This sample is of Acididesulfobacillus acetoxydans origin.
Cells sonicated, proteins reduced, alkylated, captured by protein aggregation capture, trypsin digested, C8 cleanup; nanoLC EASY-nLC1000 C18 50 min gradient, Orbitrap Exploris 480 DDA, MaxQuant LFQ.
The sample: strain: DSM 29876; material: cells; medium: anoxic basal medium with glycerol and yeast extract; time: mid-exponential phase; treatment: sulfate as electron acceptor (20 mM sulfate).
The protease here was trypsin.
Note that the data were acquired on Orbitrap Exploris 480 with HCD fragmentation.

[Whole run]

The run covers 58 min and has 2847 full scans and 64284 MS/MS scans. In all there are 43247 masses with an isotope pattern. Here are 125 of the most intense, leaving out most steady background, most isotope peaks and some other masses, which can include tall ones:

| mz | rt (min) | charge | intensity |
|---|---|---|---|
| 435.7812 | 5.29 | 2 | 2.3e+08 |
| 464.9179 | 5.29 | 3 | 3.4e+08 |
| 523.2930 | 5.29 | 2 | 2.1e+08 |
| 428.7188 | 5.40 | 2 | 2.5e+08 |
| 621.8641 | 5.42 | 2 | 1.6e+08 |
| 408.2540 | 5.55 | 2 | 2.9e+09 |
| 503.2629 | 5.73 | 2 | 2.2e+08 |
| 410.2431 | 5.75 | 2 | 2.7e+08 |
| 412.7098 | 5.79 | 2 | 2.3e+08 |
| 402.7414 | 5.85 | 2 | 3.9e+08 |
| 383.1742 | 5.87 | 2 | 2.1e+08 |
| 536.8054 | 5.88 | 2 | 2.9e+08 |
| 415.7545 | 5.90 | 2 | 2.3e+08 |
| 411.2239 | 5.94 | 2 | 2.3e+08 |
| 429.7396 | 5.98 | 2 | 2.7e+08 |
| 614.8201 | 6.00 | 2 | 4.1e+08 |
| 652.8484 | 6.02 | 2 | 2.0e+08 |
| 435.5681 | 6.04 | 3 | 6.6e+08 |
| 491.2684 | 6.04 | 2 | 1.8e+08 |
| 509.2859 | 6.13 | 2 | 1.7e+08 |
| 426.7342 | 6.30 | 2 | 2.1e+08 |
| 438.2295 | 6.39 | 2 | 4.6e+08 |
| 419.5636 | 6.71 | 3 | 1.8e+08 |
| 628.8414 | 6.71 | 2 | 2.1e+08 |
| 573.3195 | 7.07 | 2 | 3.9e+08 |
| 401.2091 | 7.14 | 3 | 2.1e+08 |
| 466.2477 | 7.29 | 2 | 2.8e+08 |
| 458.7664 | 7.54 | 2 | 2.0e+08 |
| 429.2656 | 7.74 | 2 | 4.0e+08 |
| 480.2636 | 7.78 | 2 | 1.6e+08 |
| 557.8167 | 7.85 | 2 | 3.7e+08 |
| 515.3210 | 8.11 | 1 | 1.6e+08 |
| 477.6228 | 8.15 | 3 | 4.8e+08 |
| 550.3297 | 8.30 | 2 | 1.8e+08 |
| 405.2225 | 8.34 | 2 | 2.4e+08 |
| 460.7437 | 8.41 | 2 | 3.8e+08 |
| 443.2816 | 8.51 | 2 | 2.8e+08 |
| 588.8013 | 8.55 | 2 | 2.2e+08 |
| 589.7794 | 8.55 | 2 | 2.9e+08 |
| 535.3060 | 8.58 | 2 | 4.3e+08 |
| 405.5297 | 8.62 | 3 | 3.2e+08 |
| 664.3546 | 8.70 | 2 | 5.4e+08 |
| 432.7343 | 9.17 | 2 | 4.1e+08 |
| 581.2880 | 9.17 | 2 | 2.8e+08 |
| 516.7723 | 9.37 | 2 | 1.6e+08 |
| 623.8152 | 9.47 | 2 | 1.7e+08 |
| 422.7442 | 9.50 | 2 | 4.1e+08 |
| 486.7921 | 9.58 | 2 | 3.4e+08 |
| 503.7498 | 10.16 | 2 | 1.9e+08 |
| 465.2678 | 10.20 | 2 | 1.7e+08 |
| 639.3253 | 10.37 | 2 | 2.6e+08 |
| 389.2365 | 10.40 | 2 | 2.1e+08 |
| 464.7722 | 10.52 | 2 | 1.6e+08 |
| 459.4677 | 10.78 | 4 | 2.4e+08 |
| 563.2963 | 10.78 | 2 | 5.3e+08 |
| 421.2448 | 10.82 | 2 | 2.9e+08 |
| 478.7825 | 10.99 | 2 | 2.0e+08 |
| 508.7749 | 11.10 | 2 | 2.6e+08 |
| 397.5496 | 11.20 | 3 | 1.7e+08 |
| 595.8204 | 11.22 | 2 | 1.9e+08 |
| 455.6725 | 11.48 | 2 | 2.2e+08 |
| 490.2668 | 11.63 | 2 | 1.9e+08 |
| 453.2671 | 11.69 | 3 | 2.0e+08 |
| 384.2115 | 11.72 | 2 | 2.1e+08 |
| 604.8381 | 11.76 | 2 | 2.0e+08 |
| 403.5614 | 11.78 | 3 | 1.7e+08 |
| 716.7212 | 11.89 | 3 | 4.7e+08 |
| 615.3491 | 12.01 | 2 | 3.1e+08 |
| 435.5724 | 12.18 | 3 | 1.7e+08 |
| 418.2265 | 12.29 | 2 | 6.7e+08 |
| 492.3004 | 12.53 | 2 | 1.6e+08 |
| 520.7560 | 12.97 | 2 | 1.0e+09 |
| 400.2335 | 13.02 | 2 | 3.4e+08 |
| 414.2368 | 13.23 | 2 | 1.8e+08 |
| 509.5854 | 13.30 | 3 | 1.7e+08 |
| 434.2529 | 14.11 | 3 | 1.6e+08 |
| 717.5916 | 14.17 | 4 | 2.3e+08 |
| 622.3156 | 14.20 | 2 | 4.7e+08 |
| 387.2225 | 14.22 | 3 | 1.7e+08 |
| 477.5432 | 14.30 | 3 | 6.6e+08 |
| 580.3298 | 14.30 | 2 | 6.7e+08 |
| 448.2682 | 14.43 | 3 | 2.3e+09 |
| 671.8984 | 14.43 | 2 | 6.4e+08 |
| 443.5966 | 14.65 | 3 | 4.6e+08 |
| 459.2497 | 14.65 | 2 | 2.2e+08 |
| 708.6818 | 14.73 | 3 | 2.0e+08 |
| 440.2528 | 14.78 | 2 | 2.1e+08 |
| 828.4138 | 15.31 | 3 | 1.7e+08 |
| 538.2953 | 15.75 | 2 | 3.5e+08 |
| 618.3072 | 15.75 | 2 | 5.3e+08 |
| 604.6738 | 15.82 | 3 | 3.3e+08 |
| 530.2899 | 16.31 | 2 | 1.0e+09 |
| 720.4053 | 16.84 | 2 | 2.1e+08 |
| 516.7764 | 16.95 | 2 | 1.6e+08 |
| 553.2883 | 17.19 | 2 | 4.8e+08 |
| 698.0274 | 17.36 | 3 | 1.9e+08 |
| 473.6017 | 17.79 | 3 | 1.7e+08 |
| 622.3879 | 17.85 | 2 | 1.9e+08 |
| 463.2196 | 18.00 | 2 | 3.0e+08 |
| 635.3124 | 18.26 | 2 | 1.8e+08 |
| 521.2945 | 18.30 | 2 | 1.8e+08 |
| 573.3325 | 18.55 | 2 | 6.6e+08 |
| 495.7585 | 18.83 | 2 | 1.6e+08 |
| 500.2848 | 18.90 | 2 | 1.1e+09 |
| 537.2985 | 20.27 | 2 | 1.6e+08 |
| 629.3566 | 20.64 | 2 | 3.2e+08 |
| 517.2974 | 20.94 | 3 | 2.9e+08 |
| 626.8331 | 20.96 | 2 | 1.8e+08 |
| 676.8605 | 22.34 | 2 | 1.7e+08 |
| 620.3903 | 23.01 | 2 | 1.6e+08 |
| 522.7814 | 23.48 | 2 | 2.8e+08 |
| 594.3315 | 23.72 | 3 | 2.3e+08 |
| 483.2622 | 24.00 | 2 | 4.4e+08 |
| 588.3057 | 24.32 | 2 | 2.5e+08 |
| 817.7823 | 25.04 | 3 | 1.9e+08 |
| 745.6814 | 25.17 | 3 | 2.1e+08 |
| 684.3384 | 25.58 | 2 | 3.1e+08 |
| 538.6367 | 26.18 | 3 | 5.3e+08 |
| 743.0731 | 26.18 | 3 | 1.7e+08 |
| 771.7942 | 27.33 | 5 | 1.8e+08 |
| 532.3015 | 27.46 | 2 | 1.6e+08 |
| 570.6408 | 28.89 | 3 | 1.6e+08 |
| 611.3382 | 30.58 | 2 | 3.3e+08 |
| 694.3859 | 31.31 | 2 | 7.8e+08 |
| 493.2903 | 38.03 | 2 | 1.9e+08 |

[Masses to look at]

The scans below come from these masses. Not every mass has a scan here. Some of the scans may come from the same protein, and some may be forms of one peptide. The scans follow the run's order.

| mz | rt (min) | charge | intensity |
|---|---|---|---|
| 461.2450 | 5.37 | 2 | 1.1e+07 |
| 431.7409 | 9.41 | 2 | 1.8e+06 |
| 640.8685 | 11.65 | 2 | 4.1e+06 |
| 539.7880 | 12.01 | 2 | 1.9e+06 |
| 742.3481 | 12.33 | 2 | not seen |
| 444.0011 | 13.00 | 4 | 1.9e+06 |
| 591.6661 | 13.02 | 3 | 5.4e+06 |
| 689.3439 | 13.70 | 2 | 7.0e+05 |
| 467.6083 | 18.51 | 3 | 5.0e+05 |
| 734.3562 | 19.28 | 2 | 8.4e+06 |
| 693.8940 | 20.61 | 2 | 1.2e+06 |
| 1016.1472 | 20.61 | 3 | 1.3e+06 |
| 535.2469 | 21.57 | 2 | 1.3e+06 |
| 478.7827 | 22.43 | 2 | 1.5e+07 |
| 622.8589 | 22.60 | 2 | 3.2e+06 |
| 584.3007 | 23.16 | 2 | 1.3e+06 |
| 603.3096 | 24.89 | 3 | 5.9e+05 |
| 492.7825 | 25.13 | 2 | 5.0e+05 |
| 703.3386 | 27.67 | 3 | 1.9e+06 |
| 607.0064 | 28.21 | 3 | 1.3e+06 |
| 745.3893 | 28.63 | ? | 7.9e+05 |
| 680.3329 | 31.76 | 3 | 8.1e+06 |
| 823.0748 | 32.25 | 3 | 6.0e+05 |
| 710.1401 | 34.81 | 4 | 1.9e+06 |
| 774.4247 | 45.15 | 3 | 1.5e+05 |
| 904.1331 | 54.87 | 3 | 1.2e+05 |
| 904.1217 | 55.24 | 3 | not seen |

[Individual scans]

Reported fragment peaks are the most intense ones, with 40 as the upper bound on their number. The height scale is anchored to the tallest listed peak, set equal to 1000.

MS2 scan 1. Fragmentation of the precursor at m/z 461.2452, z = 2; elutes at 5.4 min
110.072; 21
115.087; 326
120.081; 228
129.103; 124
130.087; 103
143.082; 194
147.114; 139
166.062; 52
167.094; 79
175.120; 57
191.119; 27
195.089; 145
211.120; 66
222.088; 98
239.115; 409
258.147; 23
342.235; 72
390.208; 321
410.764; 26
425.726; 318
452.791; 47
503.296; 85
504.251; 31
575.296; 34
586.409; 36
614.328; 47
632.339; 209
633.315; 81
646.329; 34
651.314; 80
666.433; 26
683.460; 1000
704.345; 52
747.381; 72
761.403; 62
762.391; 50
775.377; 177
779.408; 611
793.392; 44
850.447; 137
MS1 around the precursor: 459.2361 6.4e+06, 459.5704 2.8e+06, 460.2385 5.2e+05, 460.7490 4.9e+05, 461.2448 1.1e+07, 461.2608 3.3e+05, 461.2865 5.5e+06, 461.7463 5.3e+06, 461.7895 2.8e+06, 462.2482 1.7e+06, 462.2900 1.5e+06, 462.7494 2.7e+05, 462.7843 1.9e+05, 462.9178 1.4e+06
Possible peptides:
* AAFERAEK, probability 99%
Source protein: Glutamate-1-semialdehyde 2,1-aminomutase (hemL, A0A8S0Y379)
Explained peaks:
779.408,y6
115.087,a2
390.208,y6(2+)
425.726,y7(2+)
120.081,imm. F
632.339,y5
143.082,b2
775.377,b7
147.114,y1
850.447,y7
129.103,y1-H2O
130.087,y1-NH3
503.296,y4
747.381,a7
761.403,y6-H2O
614.328,y5-H2O
646.329,b6
575.296,b5
258.147,y2-H2O

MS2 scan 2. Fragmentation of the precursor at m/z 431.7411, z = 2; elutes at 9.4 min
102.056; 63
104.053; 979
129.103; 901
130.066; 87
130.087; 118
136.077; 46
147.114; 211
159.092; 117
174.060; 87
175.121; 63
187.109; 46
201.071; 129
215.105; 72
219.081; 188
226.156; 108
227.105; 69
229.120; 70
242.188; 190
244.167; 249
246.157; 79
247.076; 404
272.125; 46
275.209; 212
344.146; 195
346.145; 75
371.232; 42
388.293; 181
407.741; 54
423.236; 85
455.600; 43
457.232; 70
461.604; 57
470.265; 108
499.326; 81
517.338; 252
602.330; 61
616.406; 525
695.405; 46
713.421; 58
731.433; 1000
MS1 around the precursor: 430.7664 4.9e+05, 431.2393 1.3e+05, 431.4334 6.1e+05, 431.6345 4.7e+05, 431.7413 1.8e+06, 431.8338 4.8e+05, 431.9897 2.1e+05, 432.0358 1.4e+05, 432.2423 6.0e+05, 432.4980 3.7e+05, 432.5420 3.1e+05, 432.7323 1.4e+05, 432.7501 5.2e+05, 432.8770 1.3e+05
Possible peptides:
* MDVELKK, probability 99%
Source protein: RelB antitoxin (DEACI_0183, A0A8S0XUL9)
Explained peaks:
731.433,y6
104.053,imm. M
129.103,y1-H2O
616.406,y5
247.076,b2
517.338,y4
275.209,y2
147.114,y1
344.146,int. DVE
242.188,int. LK
219.081,a2
388.293,y3
130.087,y1-NH3
499.326,y4-H2O
346.145,b3
215.105,int. DV
457.232,int. DVEL
229.120,int. VE
102.056,imm. E
713.421,y6-H2O
187.109,int. DV-CO
371.232,int. ELK

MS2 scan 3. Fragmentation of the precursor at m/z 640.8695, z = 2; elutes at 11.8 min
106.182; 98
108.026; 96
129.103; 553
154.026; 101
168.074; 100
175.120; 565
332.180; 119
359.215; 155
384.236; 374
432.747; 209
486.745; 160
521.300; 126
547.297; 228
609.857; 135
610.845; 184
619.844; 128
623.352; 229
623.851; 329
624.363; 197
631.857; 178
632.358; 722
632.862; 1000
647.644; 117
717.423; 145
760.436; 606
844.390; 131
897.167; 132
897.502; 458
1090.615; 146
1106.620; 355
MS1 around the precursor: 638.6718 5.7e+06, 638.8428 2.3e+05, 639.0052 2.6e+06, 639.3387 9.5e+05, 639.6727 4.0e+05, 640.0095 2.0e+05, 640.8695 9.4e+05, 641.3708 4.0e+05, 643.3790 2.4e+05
Possible peptides:
* AVGRHPVFIER, probability 99%
Source protein: Glutamate-1-semialdehyde 2,1-aminomutase (hemL, A0A8S0Y379)
Explained peaks:
632.862,prec-NH3(2+) 13C
632.358,prec-NH3(2+)
760.436,y6
175.120,y1
897.502,y7
384.236,b4
1106.620,b10
547.297,y4-NH3
432.747,b8(2+)
631.857,prec-H2O(2+)
359.215,b7(2+)
717.423,b7
521.300,b5

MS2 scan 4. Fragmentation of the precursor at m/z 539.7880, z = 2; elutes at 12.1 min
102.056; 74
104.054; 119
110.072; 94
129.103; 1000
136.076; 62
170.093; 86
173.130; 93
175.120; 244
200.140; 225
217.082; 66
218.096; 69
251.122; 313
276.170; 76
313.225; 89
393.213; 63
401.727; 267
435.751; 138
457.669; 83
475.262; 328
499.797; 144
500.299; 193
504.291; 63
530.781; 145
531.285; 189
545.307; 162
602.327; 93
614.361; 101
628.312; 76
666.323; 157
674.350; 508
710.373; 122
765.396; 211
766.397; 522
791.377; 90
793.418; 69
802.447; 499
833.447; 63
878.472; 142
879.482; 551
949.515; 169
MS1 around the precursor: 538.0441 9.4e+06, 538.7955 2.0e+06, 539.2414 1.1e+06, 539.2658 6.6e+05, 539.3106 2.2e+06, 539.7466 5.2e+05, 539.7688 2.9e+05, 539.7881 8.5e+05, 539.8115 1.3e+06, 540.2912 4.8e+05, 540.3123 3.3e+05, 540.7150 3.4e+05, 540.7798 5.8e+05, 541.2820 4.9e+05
Possible peptides:
* ERVENYIR, probability 98%
Source protein: Aldehyde dehydrogenase family (DEACI_1276, A0A8S0VWA3)
Explained peaks:
475.262,y7(2+)
175.120,y1
531.285,prec-H2O(2+) 13C
949.515,y7
530.781,prec-H2O(2+)
791.377,b6
628.312,b5
102.056,a1
793.418,y6
136.076,imm. Y

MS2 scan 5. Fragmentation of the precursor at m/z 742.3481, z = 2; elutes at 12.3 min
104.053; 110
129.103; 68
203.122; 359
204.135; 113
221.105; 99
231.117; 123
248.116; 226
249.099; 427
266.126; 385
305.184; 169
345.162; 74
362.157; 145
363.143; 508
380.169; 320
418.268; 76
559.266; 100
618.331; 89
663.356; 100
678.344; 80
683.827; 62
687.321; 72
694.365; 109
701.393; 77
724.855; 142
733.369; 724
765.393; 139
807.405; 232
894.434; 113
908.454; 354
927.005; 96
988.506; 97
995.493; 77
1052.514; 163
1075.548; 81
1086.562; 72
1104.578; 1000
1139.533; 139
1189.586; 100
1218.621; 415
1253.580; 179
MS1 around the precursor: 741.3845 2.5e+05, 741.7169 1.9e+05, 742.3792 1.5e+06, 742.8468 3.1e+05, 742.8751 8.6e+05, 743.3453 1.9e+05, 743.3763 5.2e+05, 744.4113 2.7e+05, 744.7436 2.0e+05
Possible peptides:
* MVNSGTEATM[+15.9949]SALR, probability 99%
Source protein: Glutamate-1-semialdehyde 2,1-aminomutase (hemL, A0A8S0Y379)
Explained peaks:
203.122,a2
1253.580,y12
1052.514,y10
765.393,y7
1139.533,y11
231.117,b2
894.434,y8
104.053,imm. M
694.365,y6
1189.586,y12-CH4SO
988.506,y10-CH4SO
1075.548,y11-CH4SO
995.493,y9
701.393,y7-CH4SO
345.162,b3
Further peaks fit a co-eluting peptide: QHNPVTGSGGMLTGK, charge 2, m/z 742.37; its peaks: y2 204.135, b2 266.126, y3 305.184, b3 380.169, y4 418.268, y7 663.356, y9 807.405, y10 908.454, y12 1104.578, y13 1218.621

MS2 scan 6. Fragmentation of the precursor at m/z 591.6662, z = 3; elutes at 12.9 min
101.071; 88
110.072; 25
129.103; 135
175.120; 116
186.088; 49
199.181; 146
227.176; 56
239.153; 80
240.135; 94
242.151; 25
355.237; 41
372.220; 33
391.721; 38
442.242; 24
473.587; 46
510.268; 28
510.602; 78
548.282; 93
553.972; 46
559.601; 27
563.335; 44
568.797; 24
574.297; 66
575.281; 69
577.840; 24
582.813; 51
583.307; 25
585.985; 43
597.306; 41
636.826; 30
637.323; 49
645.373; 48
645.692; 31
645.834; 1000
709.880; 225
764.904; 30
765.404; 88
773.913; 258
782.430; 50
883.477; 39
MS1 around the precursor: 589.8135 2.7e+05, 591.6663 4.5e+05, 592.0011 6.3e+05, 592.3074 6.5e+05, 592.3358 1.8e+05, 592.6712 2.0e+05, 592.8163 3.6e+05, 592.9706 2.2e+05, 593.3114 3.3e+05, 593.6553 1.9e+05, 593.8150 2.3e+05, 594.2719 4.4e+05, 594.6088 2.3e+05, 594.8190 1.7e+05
Possible peptides:
* LLQKPGTYEGLNAGRR, probability 90%
Source protein: Glutamate-1-semialdehyde 2,1-aminomutase (hemL, A0A8S0Y379)
Explained peaks:
645.834,y12(2+)
773.913,y14(2+)
709.880,y13(2+)
199.181,a2
175.120,y1
101.071,imm. Q
765.404,y14-NH3(2+)
227.176,b2
637.323,y12-NH3(2+)
186.088,int. NA
553.972,y15(3+)
473.587,y13(3+)
585.985,prec-NH3(3+)
597.306,y11(2+)
355.237,b3
372.220,y7(2+)
636.826,y12-H2O(2+)
764.904,y14-H2O(2+)
242.151,int. LQ
568.797,y10(2+)

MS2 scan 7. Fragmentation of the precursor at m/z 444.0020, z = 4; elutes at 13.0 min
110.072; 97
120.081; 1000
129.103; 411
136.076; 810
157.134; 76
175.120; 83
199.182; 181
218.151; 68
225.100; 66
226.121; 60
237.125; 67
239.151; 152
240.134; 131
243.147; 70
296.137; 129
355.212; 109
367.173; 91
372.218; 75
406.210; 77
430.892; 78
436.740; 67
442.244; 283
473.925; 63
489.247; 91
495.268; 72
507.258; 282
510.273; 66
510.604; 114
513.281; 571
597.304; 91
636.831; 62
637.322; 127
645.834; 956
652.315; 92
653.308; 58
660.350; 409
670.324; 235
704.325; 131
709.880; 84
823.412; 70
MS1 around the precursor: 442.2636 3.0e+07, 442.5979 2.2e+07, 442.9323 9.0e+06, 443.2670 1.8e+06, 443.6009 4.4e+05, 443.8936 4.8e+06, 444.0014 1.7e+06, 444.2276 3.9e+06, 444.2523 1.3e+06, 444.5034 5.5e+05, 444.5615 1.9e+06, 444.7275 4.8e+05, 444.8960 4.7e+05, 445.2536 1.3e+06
The same neutral mass as scan 6, in a different charge state and at about the same time. Shared peaks include scan 6's y1, y7(2+), y11(2+), y12(2+) and y13(2+).
Possible peptides:
* LLQKPGTYEGLNAGRR, probability 90%
Source protein: Glutamate-1-semialdehyde 2,1-aminomutase (hemL, A0A8S0Y379)
Explained peaks:
645.834,y12(2+)
136.076,imm. Y
199.182,a2
637.322,y12-NH3(2+)
597.304,y11(2+)
709.880,y13(2+)
175.120,y1
430.892,y12(3+)
372.218,y7(2+)
436.740,y8(2+)
636.831,y12-H2O(2+)
Further peaks fit a co-eluting peptide: NKYTYFASHAK, charge 3, m/z 443.89; its peaks: y2 218.151, b2 243.147, y3 355.212, b3 406.210, y4 442.244, b4 507.258, y5 513.281, y6 660.350, b5 670.324, y7 823.412

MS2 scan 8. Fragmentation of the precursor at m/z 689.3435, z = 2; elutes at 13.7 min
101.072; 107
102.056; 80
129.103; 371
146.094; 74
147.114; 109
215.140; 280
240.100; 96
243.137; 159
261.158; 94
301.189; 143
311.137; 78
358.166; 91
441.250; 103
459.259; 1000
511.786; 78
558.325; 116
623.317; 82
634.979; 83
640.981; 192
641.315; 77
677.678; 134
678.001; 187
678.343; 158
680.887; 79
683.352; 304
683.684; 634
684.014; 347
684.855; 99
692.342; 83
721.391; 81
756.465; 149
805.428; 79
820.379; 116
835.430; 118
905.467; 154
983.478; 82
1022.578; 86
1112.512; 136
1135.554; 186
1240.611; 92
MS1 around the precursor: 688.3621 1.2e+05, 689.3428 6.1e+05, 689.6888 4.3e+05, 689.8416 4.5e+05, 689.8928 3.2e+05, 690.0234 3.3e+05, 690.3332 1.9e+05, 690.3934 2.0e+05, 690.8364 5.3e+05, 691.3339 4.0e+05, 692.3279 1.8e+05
Possible peptides:
* LEDGQNYVPTNK, probability 99%
Source protein: 5TM C-terminal transporter carbon starvation CstA (DEACI_1102, A0A8S0W7A3)
Explained peaks:
459.259,y4
129.103,y1-H2O
215.140,a2
1135.554,y10
243.137,b2
835.430,y7
558.325,y5
147.114,y1
101.072,imm. Q
441.250,y4-H2O
261.158,y2
358.166,b3
721.391,y6
102.056,imm. E

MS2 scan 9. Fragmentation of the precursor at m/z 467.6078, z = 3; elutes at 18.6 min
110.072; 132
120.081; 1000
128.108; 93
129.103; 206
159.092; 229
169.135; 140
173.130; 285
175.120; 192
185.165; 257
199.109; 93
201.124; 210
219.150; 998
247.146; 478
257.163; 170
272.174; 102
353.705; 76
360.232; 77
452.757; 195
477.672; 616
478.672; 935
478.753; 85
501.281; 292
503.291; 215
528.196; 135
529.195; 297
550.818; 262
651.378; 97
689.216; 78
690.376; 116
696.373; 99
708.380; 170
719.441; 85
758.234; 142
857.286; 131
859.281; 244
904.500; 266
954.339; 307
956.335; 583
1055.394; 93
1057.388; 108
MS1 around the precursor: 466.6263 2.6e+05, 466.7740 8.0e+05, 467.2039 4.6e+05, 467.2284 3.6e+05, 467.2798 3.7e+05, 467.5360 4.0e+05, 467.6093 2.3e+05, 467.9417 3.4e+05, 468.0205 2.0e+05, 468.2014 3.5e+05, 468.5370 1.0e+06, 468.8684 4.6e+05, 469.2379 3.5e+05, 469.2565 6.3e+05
Possible peptides:
* VIGGGLPVGAYGGKR, probability 90%
Source protein: Glutamate-1-semialdehyde 2,1-aminomutase (hemL, A0A8S0Y379)
Explained peaks:
904.500,y9
185.165,a2
452.757,y9(2+)
175.120,y1
708.380,y7
651.378,y14(2+)
360.232,y3

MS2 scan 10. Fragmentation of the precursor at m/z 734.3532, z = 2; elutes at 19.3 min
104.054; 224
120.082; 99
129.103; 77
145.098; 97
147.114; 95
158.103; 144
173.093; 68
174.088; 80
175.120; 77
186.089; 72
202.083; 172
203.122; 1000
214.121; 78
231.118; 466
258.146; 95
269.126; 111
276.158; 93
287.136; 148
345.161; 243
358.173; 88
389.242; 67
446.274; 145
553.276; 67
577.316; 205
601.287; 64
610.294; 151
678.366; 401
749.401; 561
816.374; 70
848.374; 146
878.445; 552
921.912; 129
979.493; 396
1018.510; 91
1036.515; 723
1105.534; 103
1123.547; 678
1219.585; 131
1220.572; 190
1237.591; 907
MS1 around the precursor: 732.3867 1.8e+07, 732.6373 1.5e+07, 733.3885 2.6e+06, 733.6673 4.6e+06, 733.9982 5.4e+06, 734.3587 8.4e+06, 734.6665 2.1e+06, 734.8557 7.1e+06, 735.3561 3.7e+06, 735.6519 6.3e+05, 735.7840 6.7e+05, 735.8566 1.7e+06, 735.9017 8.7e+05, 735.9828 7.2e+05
Relative to scan 5, the neutral mass is about 15.99 Da lighter. Recurring here: that scan's b2 and b3. Shifted by that mass: scan 5's y6 to 678.366, y7 to 749.401, y8 to 878.445, y9 to 979.493, y10 to 1036.515.
Possible peptides:
* MVNSGTEATMSALR, probability 99%
Source protein: Glutamate-1-semialdehyde 2,1-aminomutase (hemL, A0A8S0Y379)
Explained peaks:
203.122,a2
1237.591,y12
1036.515,y10
1123.547,y11
749.401,y7
878.445,y8
231.118,b2
678.366,y6
979.493,y9
345.161,b3
104.054,imm. M
577.316,y5
1220.572,y12-NH3
202.083,int. NS
610.294,y12-H2O(2+)
446.274,y4
1219.585,y12-H2O
1105.534,y11-H2O
145.098,int. AT-CO
1018.510,y10-H2O
358.173,int. VNSG
174.088,int. NS-CO
214.121,int. VN
175.120,y1
173.093,int. AT
553.276,y11-H2O(2+)

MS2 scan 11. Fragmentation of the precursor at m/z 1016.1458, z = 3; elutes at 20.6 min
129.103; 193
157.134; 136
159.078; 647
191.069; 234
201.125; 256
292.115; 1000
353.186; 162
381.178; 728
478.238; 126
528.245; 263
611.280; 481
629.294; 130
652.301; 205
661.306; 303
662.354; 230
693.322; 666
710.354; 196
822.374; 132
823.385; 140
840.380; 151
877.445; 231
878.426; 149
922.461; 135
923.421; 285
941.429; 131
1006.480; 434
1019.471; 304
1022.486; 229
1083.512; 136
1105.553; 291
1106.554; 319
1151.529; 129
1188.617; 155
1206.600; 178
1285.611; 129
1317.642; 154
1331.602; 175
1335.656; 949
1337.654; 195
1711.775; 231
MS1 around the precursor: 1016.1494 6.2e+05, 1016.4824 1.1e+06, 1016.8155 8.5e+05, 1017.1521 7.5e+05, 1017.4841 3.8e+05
Possible peptides:
* AIKDYASQEVTEPGPEPSQPSSQQTVTGD, probability 90%
Source protein: HTH-type transcriptional activator CmpR (DEACI_0236, A0A8S0WQX9)
Explained peaks:
292.115,y3
1335.656,b12
381.178,int. EPGP
159.078,int. AS
1006.480,b9
1106.554,b10 13C
1019.471,y10
1105.553,b10
528.245,int. PSSQQ
201.125,int. VT
191.069,y2
877.445,b8
1711.775,y17
662.354,b6
1206.600,b11
1331.602,y13
1317.642,b12-H2O
157.134,a2
941.429,b18-H2O(2+)
629.294,int. PSSQQT

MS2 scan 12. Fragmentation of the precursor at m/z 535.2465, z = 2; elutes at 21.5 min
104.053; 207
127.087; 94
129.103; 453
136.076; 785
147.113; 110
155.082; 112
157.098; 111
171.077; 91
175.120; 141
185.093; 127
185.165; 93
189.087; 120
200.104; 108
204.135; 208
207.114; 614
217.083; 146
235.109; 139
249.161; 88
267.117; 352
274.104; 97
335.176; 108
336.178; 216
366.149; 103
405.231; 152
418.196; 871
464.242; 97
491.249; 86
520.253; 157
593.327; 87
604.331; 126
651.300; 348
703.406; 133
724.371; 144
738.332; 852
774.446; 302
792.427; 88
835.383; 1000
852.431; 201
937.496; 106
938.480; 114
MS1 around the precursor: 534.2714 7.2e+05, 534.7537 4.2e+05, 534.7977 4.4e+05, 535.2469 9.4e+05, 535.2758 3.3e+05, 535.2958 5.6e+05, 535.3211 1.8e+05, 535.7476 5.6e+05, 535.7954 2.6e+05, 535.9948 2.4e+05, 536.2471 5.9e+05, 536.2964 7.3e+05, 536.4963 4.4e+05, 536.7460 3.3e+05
Possible peptides:
* AYPSMDMVR, probability 99%
Source protein: Glutamate-1-semialdehyde 2,1-aminomutase (hemL, A0A8S0Y379)
Explained peaks:
835.383,y7
418.196,y7(2+)
738.332,y6
136.076,imm. Y
207.114,a2
651.300,y5
104.053,imm. M
520.253,y4
405.231,y3
175.120,y1
235.109,b2
185.093,int. PS
157.098,int. PS-CO

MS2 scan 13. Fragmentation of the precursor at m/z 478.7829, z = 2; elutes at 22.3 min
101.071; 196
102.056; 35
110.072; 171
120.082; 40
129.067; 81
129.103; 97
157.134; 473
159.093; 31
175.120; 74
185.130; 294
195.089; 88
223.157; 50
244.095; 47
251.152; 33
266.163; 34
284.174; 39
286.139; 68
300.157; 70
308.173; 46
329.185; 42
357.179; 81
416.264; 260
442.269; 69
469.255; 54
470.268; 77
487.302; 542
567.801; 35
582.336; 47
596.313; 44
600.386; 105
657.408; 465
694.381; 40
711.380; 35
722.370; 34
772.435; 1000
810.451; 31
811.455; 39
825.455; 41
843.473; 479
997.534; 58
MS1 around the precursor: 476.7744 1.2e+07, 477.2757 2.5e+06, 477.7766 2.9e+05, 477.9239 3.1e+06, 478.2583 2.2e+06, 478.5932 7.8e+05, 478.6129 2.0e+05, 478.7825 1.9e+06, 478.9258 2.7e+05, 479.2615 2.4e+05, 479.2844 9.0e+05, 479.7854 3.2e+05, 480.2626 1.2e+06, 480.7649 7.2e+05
Possible peptides:
* LADGLAGLAR, probability 99%
Source protein: Glutamate-1-semialdehyde 2,1-aminomutase (hemL, A0A8S0Y379)
Explained peaks:
772.435,y8
487.302,y5
843.473,y9
157.134,a2
657.408,y7
185.130,b2
416.264,y4
600.386,y6
357.179,b4
470.268,b5
175.120,y1
300.157,b3
442.269,a5
286.139,int. DGL
244.095,int. ADG
329.185,a4
825.455,y9-H2O
Further peaks fit a co-eluting peptide: GALGHWVEIANHK, charge 3, m/z 477.92; its peaks: b2 129.067, y2 284.174, y4 469.255, y5 582.336, y6 711.380, y7 810.451

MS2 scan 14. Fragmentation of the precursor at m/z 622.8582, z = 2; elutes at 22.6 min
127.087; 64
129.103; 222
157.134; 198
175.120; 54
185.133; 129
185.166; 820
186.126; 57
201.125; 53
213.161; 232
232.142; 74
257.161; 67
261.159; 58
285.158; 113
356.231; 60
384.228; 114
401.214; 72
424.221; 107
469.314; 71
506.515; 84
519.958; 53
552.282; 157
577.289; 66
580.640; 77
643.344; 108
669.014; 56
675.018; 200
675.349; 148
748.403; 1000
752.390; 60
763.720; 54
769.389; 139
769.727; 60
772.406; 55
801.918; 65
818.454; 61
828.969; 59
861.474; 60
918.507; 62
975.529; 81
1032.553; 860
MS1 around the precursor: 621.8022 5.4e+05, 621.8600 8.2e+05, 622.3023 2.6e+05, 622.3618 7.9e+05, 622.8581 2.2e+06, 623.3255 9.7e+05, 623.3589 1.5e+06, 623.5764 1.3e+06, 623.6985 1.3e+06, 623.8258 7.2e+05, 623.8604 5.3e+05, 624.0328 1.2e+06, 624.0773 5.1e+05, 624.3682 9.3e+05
Possible peptides:
* VIGGGLPVGAYGGK, probability 99%
Source protein: Glutamate-1-semialdehyde 2,1-aminomutase (hemL, A0A8S0Y379)
Explained peaks:
748.403,y8
1032.553,y12
185.166,a2
213.161,b2
129.103,y1-H2O
552.282,y6
384.228,b5
285.158,int. IGGG
424.221,y4
975.529,y11
918.507,y10
356.231,a5
261.159,y3
186.126,y2-H2O

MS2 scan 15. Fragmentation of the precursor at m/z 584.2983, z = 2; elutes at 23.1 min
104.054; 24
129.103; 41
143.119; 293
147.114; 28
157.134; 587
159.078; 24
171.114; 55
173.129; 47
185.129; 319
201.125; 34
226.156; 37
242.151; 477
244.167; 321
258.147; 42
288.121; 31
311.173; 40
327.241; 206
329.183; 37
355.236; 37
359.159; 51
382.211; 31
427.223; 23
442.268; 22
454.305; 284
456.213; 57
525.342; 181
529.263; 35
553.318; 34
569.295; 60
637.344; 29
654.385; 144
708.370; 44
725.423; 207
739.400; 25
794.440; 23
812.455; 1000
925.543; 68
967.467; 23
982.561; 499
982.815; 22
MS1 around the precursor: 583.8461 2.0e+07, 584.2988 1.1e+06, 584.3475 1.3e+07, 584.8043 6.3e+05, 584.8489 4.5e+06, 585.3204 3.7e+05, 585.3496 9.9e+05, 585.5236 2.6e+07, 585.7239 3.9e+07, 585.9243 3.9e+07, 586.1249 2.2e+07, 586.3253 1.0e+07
Possible peptides:
* SIMQAAASNFK, probability 85%
Source protein: Aldehyde dehydrogenase family (DEACI_1276, A0A8S0VWA3)
Explained peaks:
173.129,a2
708.370,y7
129.103,y1-H2O
201.125,b2
147.114,y1
104.054,imm. M
967.467,y9
Further peaks fit a co-eluting peptide: ALGISAEAPLPK, charge 2, m/z 583.85; its peaks: b2 185.129, b3 242.151, y2 244.167, b4 355.236, b5 442.268, y4 454.305, y5 525.342, y6 654.385, y7 725.423, y8 812.455, y10 982.561

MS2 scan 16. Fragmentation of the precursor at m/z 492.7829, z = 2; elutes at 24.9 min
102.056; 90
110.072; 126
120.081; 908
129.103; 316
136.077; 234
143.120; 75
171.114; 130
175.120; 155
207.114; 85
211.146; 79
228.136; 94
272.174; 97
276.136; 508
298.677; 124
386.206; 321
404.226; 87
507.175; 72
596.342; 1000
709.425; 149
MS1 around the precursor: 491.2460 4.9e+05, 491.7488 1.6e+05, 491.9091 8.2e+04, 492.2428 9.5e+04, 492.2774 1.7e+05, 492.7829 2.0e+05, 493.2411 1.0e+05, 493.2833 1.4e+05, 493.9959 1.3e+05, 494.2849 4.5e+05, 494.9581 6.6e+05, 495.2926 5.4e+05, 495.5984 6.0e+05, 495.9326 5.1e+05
Possible peptides:
* TSVTPQVPR, probability 50%
Source protein: Carbon monoxide dehydrogenase (DEACI_0147, A0A8S0WVD8), if the peptide is right
Explained peaks:
596.342,y5
175.120,y1
298.677,y5(2+)
272.174,y2

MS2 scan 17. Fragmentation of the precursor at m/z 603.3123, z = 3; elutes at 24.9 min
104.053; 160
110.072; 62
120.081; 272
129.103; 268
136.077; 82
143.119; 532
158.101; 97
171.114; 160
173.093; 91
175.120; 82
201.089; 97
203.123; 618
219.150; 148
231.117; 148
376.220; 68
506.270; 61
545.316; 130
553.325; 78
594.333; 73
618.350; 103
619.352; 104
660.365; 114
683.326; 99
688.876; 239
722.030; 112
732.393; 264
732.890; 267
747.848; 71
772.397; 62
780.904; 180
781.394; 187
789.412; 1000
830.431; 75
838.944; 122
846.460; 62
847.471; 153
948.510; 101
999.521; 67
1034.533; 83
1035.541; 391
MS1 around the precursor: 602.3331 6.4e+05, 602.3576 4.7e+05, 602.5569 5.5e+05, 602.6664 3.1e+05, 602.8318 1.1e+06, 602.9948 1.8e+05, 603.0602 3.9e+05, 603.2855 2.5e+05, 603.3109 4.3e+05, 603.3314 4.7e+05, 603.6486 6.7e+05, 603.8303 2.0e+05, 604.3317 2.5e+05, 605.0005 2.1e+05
Possible peptides:
* MVNSGTEATMSALRLAR, probability 90%
Source protein: Glutamate-1-semialdehyde 2,1-aminomutase (hemL, A0A8S0Y379)
Explained peaks:
789.412,y15(2+)
203.123,a2
732.890,y14(2+) 13C
732.393,y14(2+)
688.876,y13(2+)
780.904,y15-NH3(2+)
104.053,imm. M
231.117,b2
545.316,y10(2+)
838.944,y16(2+)
660.365,y12(2+)
201.089,int. EA
173.093,int. AT
175.120,y1
830.431,y16-NH3(2+)

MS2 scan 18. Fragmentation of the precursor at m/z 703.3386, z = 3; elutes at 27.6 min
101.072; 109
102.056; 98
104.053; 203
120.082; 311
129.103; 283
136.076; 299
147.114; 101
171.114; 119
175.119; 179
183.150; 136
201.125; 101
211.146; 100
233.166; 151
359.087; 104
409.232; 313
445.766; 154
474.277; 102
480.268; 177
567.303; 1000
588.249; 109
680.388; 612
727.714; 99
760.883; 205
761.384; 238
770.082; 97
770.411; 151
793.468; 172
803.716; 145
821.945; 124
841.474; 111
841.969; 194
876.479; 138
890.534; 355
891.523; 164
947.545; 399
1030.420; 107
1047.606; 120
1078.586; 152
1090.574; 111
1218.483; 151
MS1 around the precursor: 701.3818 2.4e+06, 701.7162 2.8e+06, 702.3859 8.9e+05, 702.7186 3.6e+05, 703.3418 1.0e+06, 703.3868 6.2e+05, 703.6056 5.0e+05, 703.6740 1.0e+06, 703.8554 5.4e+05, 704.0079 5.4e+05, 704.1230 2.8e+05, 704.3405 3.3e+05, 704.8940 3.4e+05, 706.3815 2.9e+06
Possible peptides:
* LGNGMDPESEMGPLISAPHR, probability 99%
Source protein: Aldehyde dehydrogenase family (DEACI_1276, A0A8S0VWA3)
Explained peaks:
567.303,y5
680.388,y6
947.545,y9
890.534,y8
409.232,y3
761.384,y14(2+) 13C
760.883,y14(2+)
104.053,imm. M
175.119,y1
480.268,y4
793.468,y7
445.766,y8(2+)
1078.586,y10
1218.483,b12
183.150,int. PL-CO
171.114,b2
588.249,b6
1030.420,b10
474.277,y9(2+)
201.125,int. IS
211.146,int. PL
102.056,imm. E

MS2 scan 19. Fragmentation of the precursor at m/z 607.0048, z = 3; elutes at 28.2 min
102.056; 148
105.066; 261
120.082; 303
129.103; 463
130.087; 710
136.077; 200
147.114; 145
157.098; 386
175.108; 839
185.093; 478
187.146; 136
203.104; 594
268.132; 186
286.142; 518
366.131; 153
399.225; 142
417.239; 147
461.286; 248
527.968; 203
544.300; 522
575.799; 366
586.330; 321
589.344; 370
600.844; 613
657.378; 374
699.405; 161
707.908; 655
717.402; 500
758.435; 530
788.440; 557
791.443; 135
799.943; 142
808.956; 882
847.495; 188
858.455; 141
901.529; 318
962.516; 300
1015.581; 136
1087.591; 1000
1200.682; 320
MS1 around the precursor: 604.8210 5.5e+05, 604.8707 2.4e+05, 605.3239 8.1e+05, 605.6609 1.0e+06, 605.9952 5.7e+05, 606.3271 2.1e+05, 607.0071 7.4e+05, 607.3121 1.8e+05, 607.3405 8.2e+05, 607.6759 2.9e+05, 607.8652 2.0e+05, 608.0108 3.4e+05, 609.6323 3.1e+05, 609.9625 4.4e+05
Possible peptides:
* TTTTTLIGELAQQTGRK, probability 99%
Source protein: UDP-N-acetylmuramoylalanine--D-glutamate ligase (murD, A0A8S0X6Y9)
Explained peaks:
1087.591,y10
808.956,y15(2+)
175.108,a2
130.087,y1-NH3
707.908,y13(2+)
600.844,y11(2+)
203.104,b2
788.440,y7
758.435,y14(2+)
544.300,y10(2+)
286.142,b3-H2O
717.402,y6
185.093,b2-H2O
129.103,y1-H2O
657.378,y12(2+)
589.344,y5
1200.682,y11
901.529,y8
461.286,y4
699.405,y13-NH3(2+)
102.056,imm. E
417.239,int. TTTL
147.114,y1
799.943,y15-H2O(2+)

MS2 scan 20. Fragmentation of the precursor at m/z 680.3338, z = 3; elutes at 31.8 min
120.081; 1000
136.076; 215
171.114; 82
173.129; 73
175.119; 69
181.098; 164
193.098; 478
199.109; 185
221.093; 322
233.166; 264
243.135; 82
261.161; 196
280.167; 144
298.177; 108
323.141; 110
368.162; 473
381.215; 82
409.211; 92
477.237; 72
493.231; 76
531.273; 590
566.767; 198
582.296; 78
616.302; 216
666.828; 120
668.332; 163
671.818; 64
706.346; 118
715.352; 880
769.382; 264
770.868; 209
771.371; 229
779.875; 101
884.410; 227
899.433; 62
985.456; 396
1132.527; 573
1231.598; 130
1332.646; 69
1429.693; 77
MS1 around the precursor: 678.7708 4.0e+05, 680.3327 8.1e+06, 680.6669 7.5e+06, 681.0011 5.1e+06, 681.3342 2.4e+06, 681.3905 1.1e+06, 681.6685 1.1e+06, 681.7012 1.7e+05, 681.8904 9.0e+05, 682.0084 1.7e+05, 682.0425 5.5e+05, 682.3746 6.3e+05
Possible peptides:
* GYFLEPTVFTDTHPQMR, probability 99%
Source protein: Aldehyde dehydrogenase family (DEACI_1276, A0A8S0VWA3)
Explained peaks:
120.081,imm. F
715.352,y12(2+)
531.273,y4
1132.527,y9
193.098,a2
368.162,b3
985.456,y8
221.093,b2
233.166,int. FL-CO
769.382,y6
771.371,y13-H2O(2+) 13C
884.410,y7
616.302,y10(2+)
136.076,imm. Y
770.868,y13-H2O(2+)
566.767,y9(2+)
261.161,int. FL
199.109,int. PT
181.098,int. PT-H2O
668.332,y5
280.167,int. PTV-H2O
1231.598,y10
666.828,y11(2+)
706.346,y12-H2O(2+)
298.177,int. PTV
779.875,y13(2+)
171.114,int. PT-CO
243.135,int. LE
1429.693,y12
493.231,y8(2+)
175.119,y1
1332.646,y11

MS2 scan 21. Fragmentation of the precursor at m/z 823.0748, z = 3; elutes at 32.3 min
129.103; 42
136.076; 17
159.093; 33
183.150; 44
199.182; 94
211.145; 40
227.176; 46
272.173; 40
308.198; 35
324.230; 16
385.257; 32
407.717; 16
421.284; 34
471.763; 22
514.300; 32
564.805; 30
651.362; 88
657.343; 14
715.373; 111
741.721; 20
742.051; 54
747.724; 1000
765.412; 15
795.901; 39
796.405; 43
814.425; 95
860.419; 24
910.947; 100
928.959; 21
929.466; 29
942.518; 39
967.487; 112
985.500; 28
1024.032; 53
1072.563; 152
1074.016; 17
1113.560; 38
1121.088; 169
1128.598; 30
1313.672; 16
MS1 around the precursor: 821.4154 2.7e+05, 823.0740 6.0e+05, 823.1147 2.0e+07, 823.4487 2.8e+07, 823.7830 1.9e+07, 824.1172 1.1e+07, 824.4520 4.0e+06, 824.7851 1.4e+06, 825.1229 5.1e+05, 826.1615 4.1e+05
Possible peptides:
* AIAAAREAFDHGPWPNMQVTER, probability 60%
Source protein: Aldehyde dehydrogenase family (DEACI_1276, A0A8S0VWA3), if the peptide is right
Explained peaks:
796.405,b15(2+) 13C
795.901,b15(2+)
159.093,imm. W
1074.016,b20-NH3(2+)
Further peaks fit a co-eluting peptide: LLPPIITENYGQWKYHEIPR, charge 3, m/z 823.11; its peaks: b2 227.176, y2 272.173, b3 324.230, y3 385.257, b4 421.284, y4 514.300, y5 651.362, y6 814.425, y7 942.518, y8 1128.598, y10 1313.672

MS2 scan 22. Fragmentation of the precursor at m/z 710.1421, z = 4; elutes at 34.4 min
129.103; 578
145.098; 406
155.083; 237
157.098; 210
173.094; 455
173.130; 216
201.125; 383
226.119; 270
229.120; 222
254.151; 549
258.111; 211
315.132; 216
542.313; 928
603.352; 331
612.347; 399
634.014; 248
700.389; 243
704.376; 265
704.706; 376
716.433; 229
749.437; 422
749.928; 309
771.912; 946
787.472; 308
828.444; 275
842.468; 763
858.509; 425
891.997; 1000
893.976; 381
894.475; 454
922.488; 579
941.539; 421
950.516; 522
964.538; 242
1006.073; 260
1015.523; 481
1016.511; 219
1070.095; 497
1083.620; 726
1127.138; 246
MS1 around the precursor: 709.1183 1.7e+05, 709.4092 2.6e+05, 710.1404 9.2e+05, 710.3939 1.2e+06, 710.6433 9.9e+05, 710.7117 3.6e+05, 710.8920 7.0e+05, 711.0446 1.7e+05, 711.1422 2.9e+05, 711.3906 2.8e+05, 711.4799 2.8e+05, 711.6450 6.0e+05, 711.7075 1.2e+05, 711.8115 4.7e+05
Possible peptides:
* MFLGKTPDLTEVRPELVVLSPGVSPR, probability 60%
Source protein: UDP-N-acetylmuramoylalanine--D-glutamate ligase (murD, A0A8S0X6Y9), if the peptide is right
Explained peaks:
1070.095,b19(2+)
858.509,y16-H2O(2+)
612.347,y6

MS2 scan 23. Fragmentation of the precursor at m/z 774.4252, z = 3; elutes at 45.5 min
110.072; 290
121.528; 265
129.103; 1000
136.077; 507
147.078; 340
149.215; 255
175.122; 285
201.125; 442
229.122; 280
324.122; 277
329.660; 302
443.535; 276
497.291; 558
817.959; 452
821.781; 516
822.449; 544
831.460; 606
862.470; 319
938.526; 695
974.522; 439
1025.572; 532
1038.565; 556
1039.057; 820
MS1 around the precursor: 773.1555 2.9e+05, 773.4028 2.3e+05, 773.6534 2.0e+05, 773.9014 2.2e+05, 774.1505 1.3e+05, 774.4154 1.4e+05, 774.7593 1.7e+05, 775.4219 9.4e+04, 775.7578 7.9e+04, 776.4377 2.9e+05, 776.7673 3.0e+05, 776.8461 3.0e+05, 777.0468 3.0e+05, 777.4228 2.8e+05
Possible peptides: no reliable match

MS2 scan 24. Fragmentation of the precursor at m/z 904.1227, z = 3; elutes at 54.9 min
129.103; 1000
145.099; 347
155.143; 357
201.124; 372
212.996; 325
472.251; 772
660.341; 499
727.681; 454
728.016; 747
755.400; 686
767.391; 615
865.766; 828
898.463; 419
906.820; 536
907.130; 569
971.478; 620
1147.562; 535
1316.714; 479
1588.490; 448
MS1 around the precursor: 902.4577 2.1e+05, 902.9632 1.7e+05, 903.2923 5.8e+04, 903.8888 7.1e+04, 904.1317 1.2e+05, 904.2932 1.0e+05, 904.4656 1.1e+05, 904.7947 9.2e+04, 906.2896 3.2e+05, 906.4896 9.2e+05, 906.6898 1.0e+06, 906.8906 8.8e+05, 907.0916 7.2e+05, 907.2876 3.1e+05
Possible peptides:
* ISRDPSVKGYTDVDQMMKELLADV, probability 90%
Source protein: RelB antitoxin (DEACI_0183, A0A8S0XUL9)
Explained peaks:
472.251,b4
755.400,b7
767.391,b14(2+)
1147.562,b20(2+)
660.341,b12(2+)
201.124,b2

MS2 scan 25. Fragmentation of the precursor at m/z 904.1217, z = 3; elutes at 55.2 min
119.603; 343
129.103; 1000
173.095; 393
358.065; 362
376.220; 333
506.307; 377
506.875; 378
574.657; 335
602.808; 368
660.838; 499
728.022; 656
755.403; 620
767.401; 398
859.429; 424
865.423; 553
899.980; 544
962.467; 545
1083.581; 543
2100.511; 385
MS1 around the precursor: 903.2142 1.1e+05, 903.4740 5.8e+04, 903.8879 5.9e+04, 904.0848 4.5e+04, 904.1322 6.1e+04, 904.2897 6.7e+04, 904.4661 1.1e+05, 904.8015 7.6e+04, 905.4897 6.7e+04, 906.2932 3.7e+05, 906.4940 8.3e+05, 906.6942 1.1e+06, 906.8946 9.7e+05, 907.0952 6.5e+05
Possible peptides:
* ISRDPSVKGYTDVDQMMKELLADV, probability 60%
Source protein: RelB antitoxin (DEACI_0183, A0A8S0XUL9), if the peptide is right
Explained peaks:
755.403,b7
962.467,b17(2+)
602.808,b11(2+)

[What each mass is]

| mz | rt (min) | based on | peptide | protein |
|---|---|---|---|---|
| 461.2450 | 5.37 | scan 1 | AAFERAEK | hemL |
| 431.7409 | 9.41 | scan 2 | MDVELKK | RelB antitoxin (A0A8S0XUL9) |
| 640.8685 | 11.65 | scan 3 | AVGRHPVFIER | hemL |
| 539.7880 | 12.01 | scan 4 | ERVENYIR | Aldehyde dehydrogenase family (A0A8S0VWA3) |
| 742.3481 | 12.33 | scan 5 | MVNSGTEATM[+15.9949]SALR | hemL |
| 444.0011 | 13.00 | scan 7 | LLQKPGTYEGLNAGRR | hemL |
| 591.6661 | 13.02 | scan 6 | LLQKPGTYEGLNAGRR | hemL |
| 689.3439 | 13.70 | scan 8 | LEDGQNYVPTNK | 5TM C-terminal transporter carbon starvation CstA (A0A8S0W7A3) |
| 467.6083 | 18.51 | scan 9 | VIGGGLPVGAYGGKR | hemL |
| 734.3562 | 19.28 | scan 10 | MVNSGTEATMSALR | hemL |
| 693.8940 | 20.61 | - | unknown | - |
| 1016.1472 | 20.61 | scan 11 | AIKDYASQEVTEPGPEPSQPSSQQTVTGD | HTH-type transcriptional activator CmpR (A0A8S0WQX9) |
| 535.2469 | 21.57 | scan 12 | AYPSMDMVR | hemL |
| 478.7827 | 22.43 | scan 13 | LADGLAGLAR | hemL |
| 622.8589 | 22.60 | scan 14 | VIGGGLPVGAYGGK | hemL |
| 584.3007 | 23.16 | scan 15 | SIMQAAASNFK | Aldehyde dehydrogenase family (A0A8S0VWA3) |
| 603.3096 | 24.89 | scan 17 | MVNSGTEATMSALRLAR | hemL |
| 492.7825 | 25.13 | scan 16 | TSVTPQVPR (only a guess) | Carbon monoxide dehydrogenase (A0A8S0WVD8), if the peptide is right |
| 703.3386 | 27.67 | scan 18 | LGNGMDPESEMGPLISAPHR | Aldehyde dehydrogenase family (A0A8S0VWA3) |
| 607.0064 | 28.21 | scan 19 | TTTTTLIGELAQQTGRK | murD |
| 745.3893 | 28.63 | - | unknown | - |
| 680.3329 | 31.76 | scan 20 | GYFLEPTVFTDTHPQMR | Aldehyde dehydrogenase family (A0A8S0VWA3) |
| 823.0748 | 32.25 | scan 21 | AIAAAREAFDHGPWPNMQVTER (uncertain) | Aldehyde dehydrogenase family (A0A8S0VWA3), if the peptide is right |
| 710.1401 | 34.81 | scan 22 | MFLGKTPDLTEVRPELVVLSPGVSPR (uncertain) | murD, if the peptide is right |
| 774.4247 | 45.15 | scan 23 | unknown | - |
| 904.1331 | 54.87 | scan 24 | ISRDPSVKGYTDVDQMMKELLADV | RelB antitoxin (A0A8S0XUL9) |
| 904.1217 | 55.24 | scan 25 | ISRDPSVKGYTDVDQMMKELLADV (uncertain) | RelB antitoxin (A0A8S0XUL9), if the peptide is right |

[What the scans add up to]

- Scans 1, 3, 5, 6, 7, 9, 10, 12, 13, 14 and 17: 9 peptides of Glutamate-1-semialdehyde 2,1-aminomutase (hemL, A0A8S0Y379). These scans cover residues 10-17, 32-42, 106-131, 270-284, 318-333 and 335-344 of its 430 residues.
- Scans 2 and 24: 2 peptides of RelB antitoxin (DEACI_0183, A0A8S0XUL9). These scans cover residues 13-19 and 72-95 of its 95 residues. Scan 25 may belong here too.
- Scans 4, 15, 18 and 20: 4 peptides of Aldehyde dehydrogenase family (DEACI_1276, A0A8S0VWA3). These scans cover residues 234-244, 312-339 and 361-377 of its 488 residues. Scan 21 may belong here too.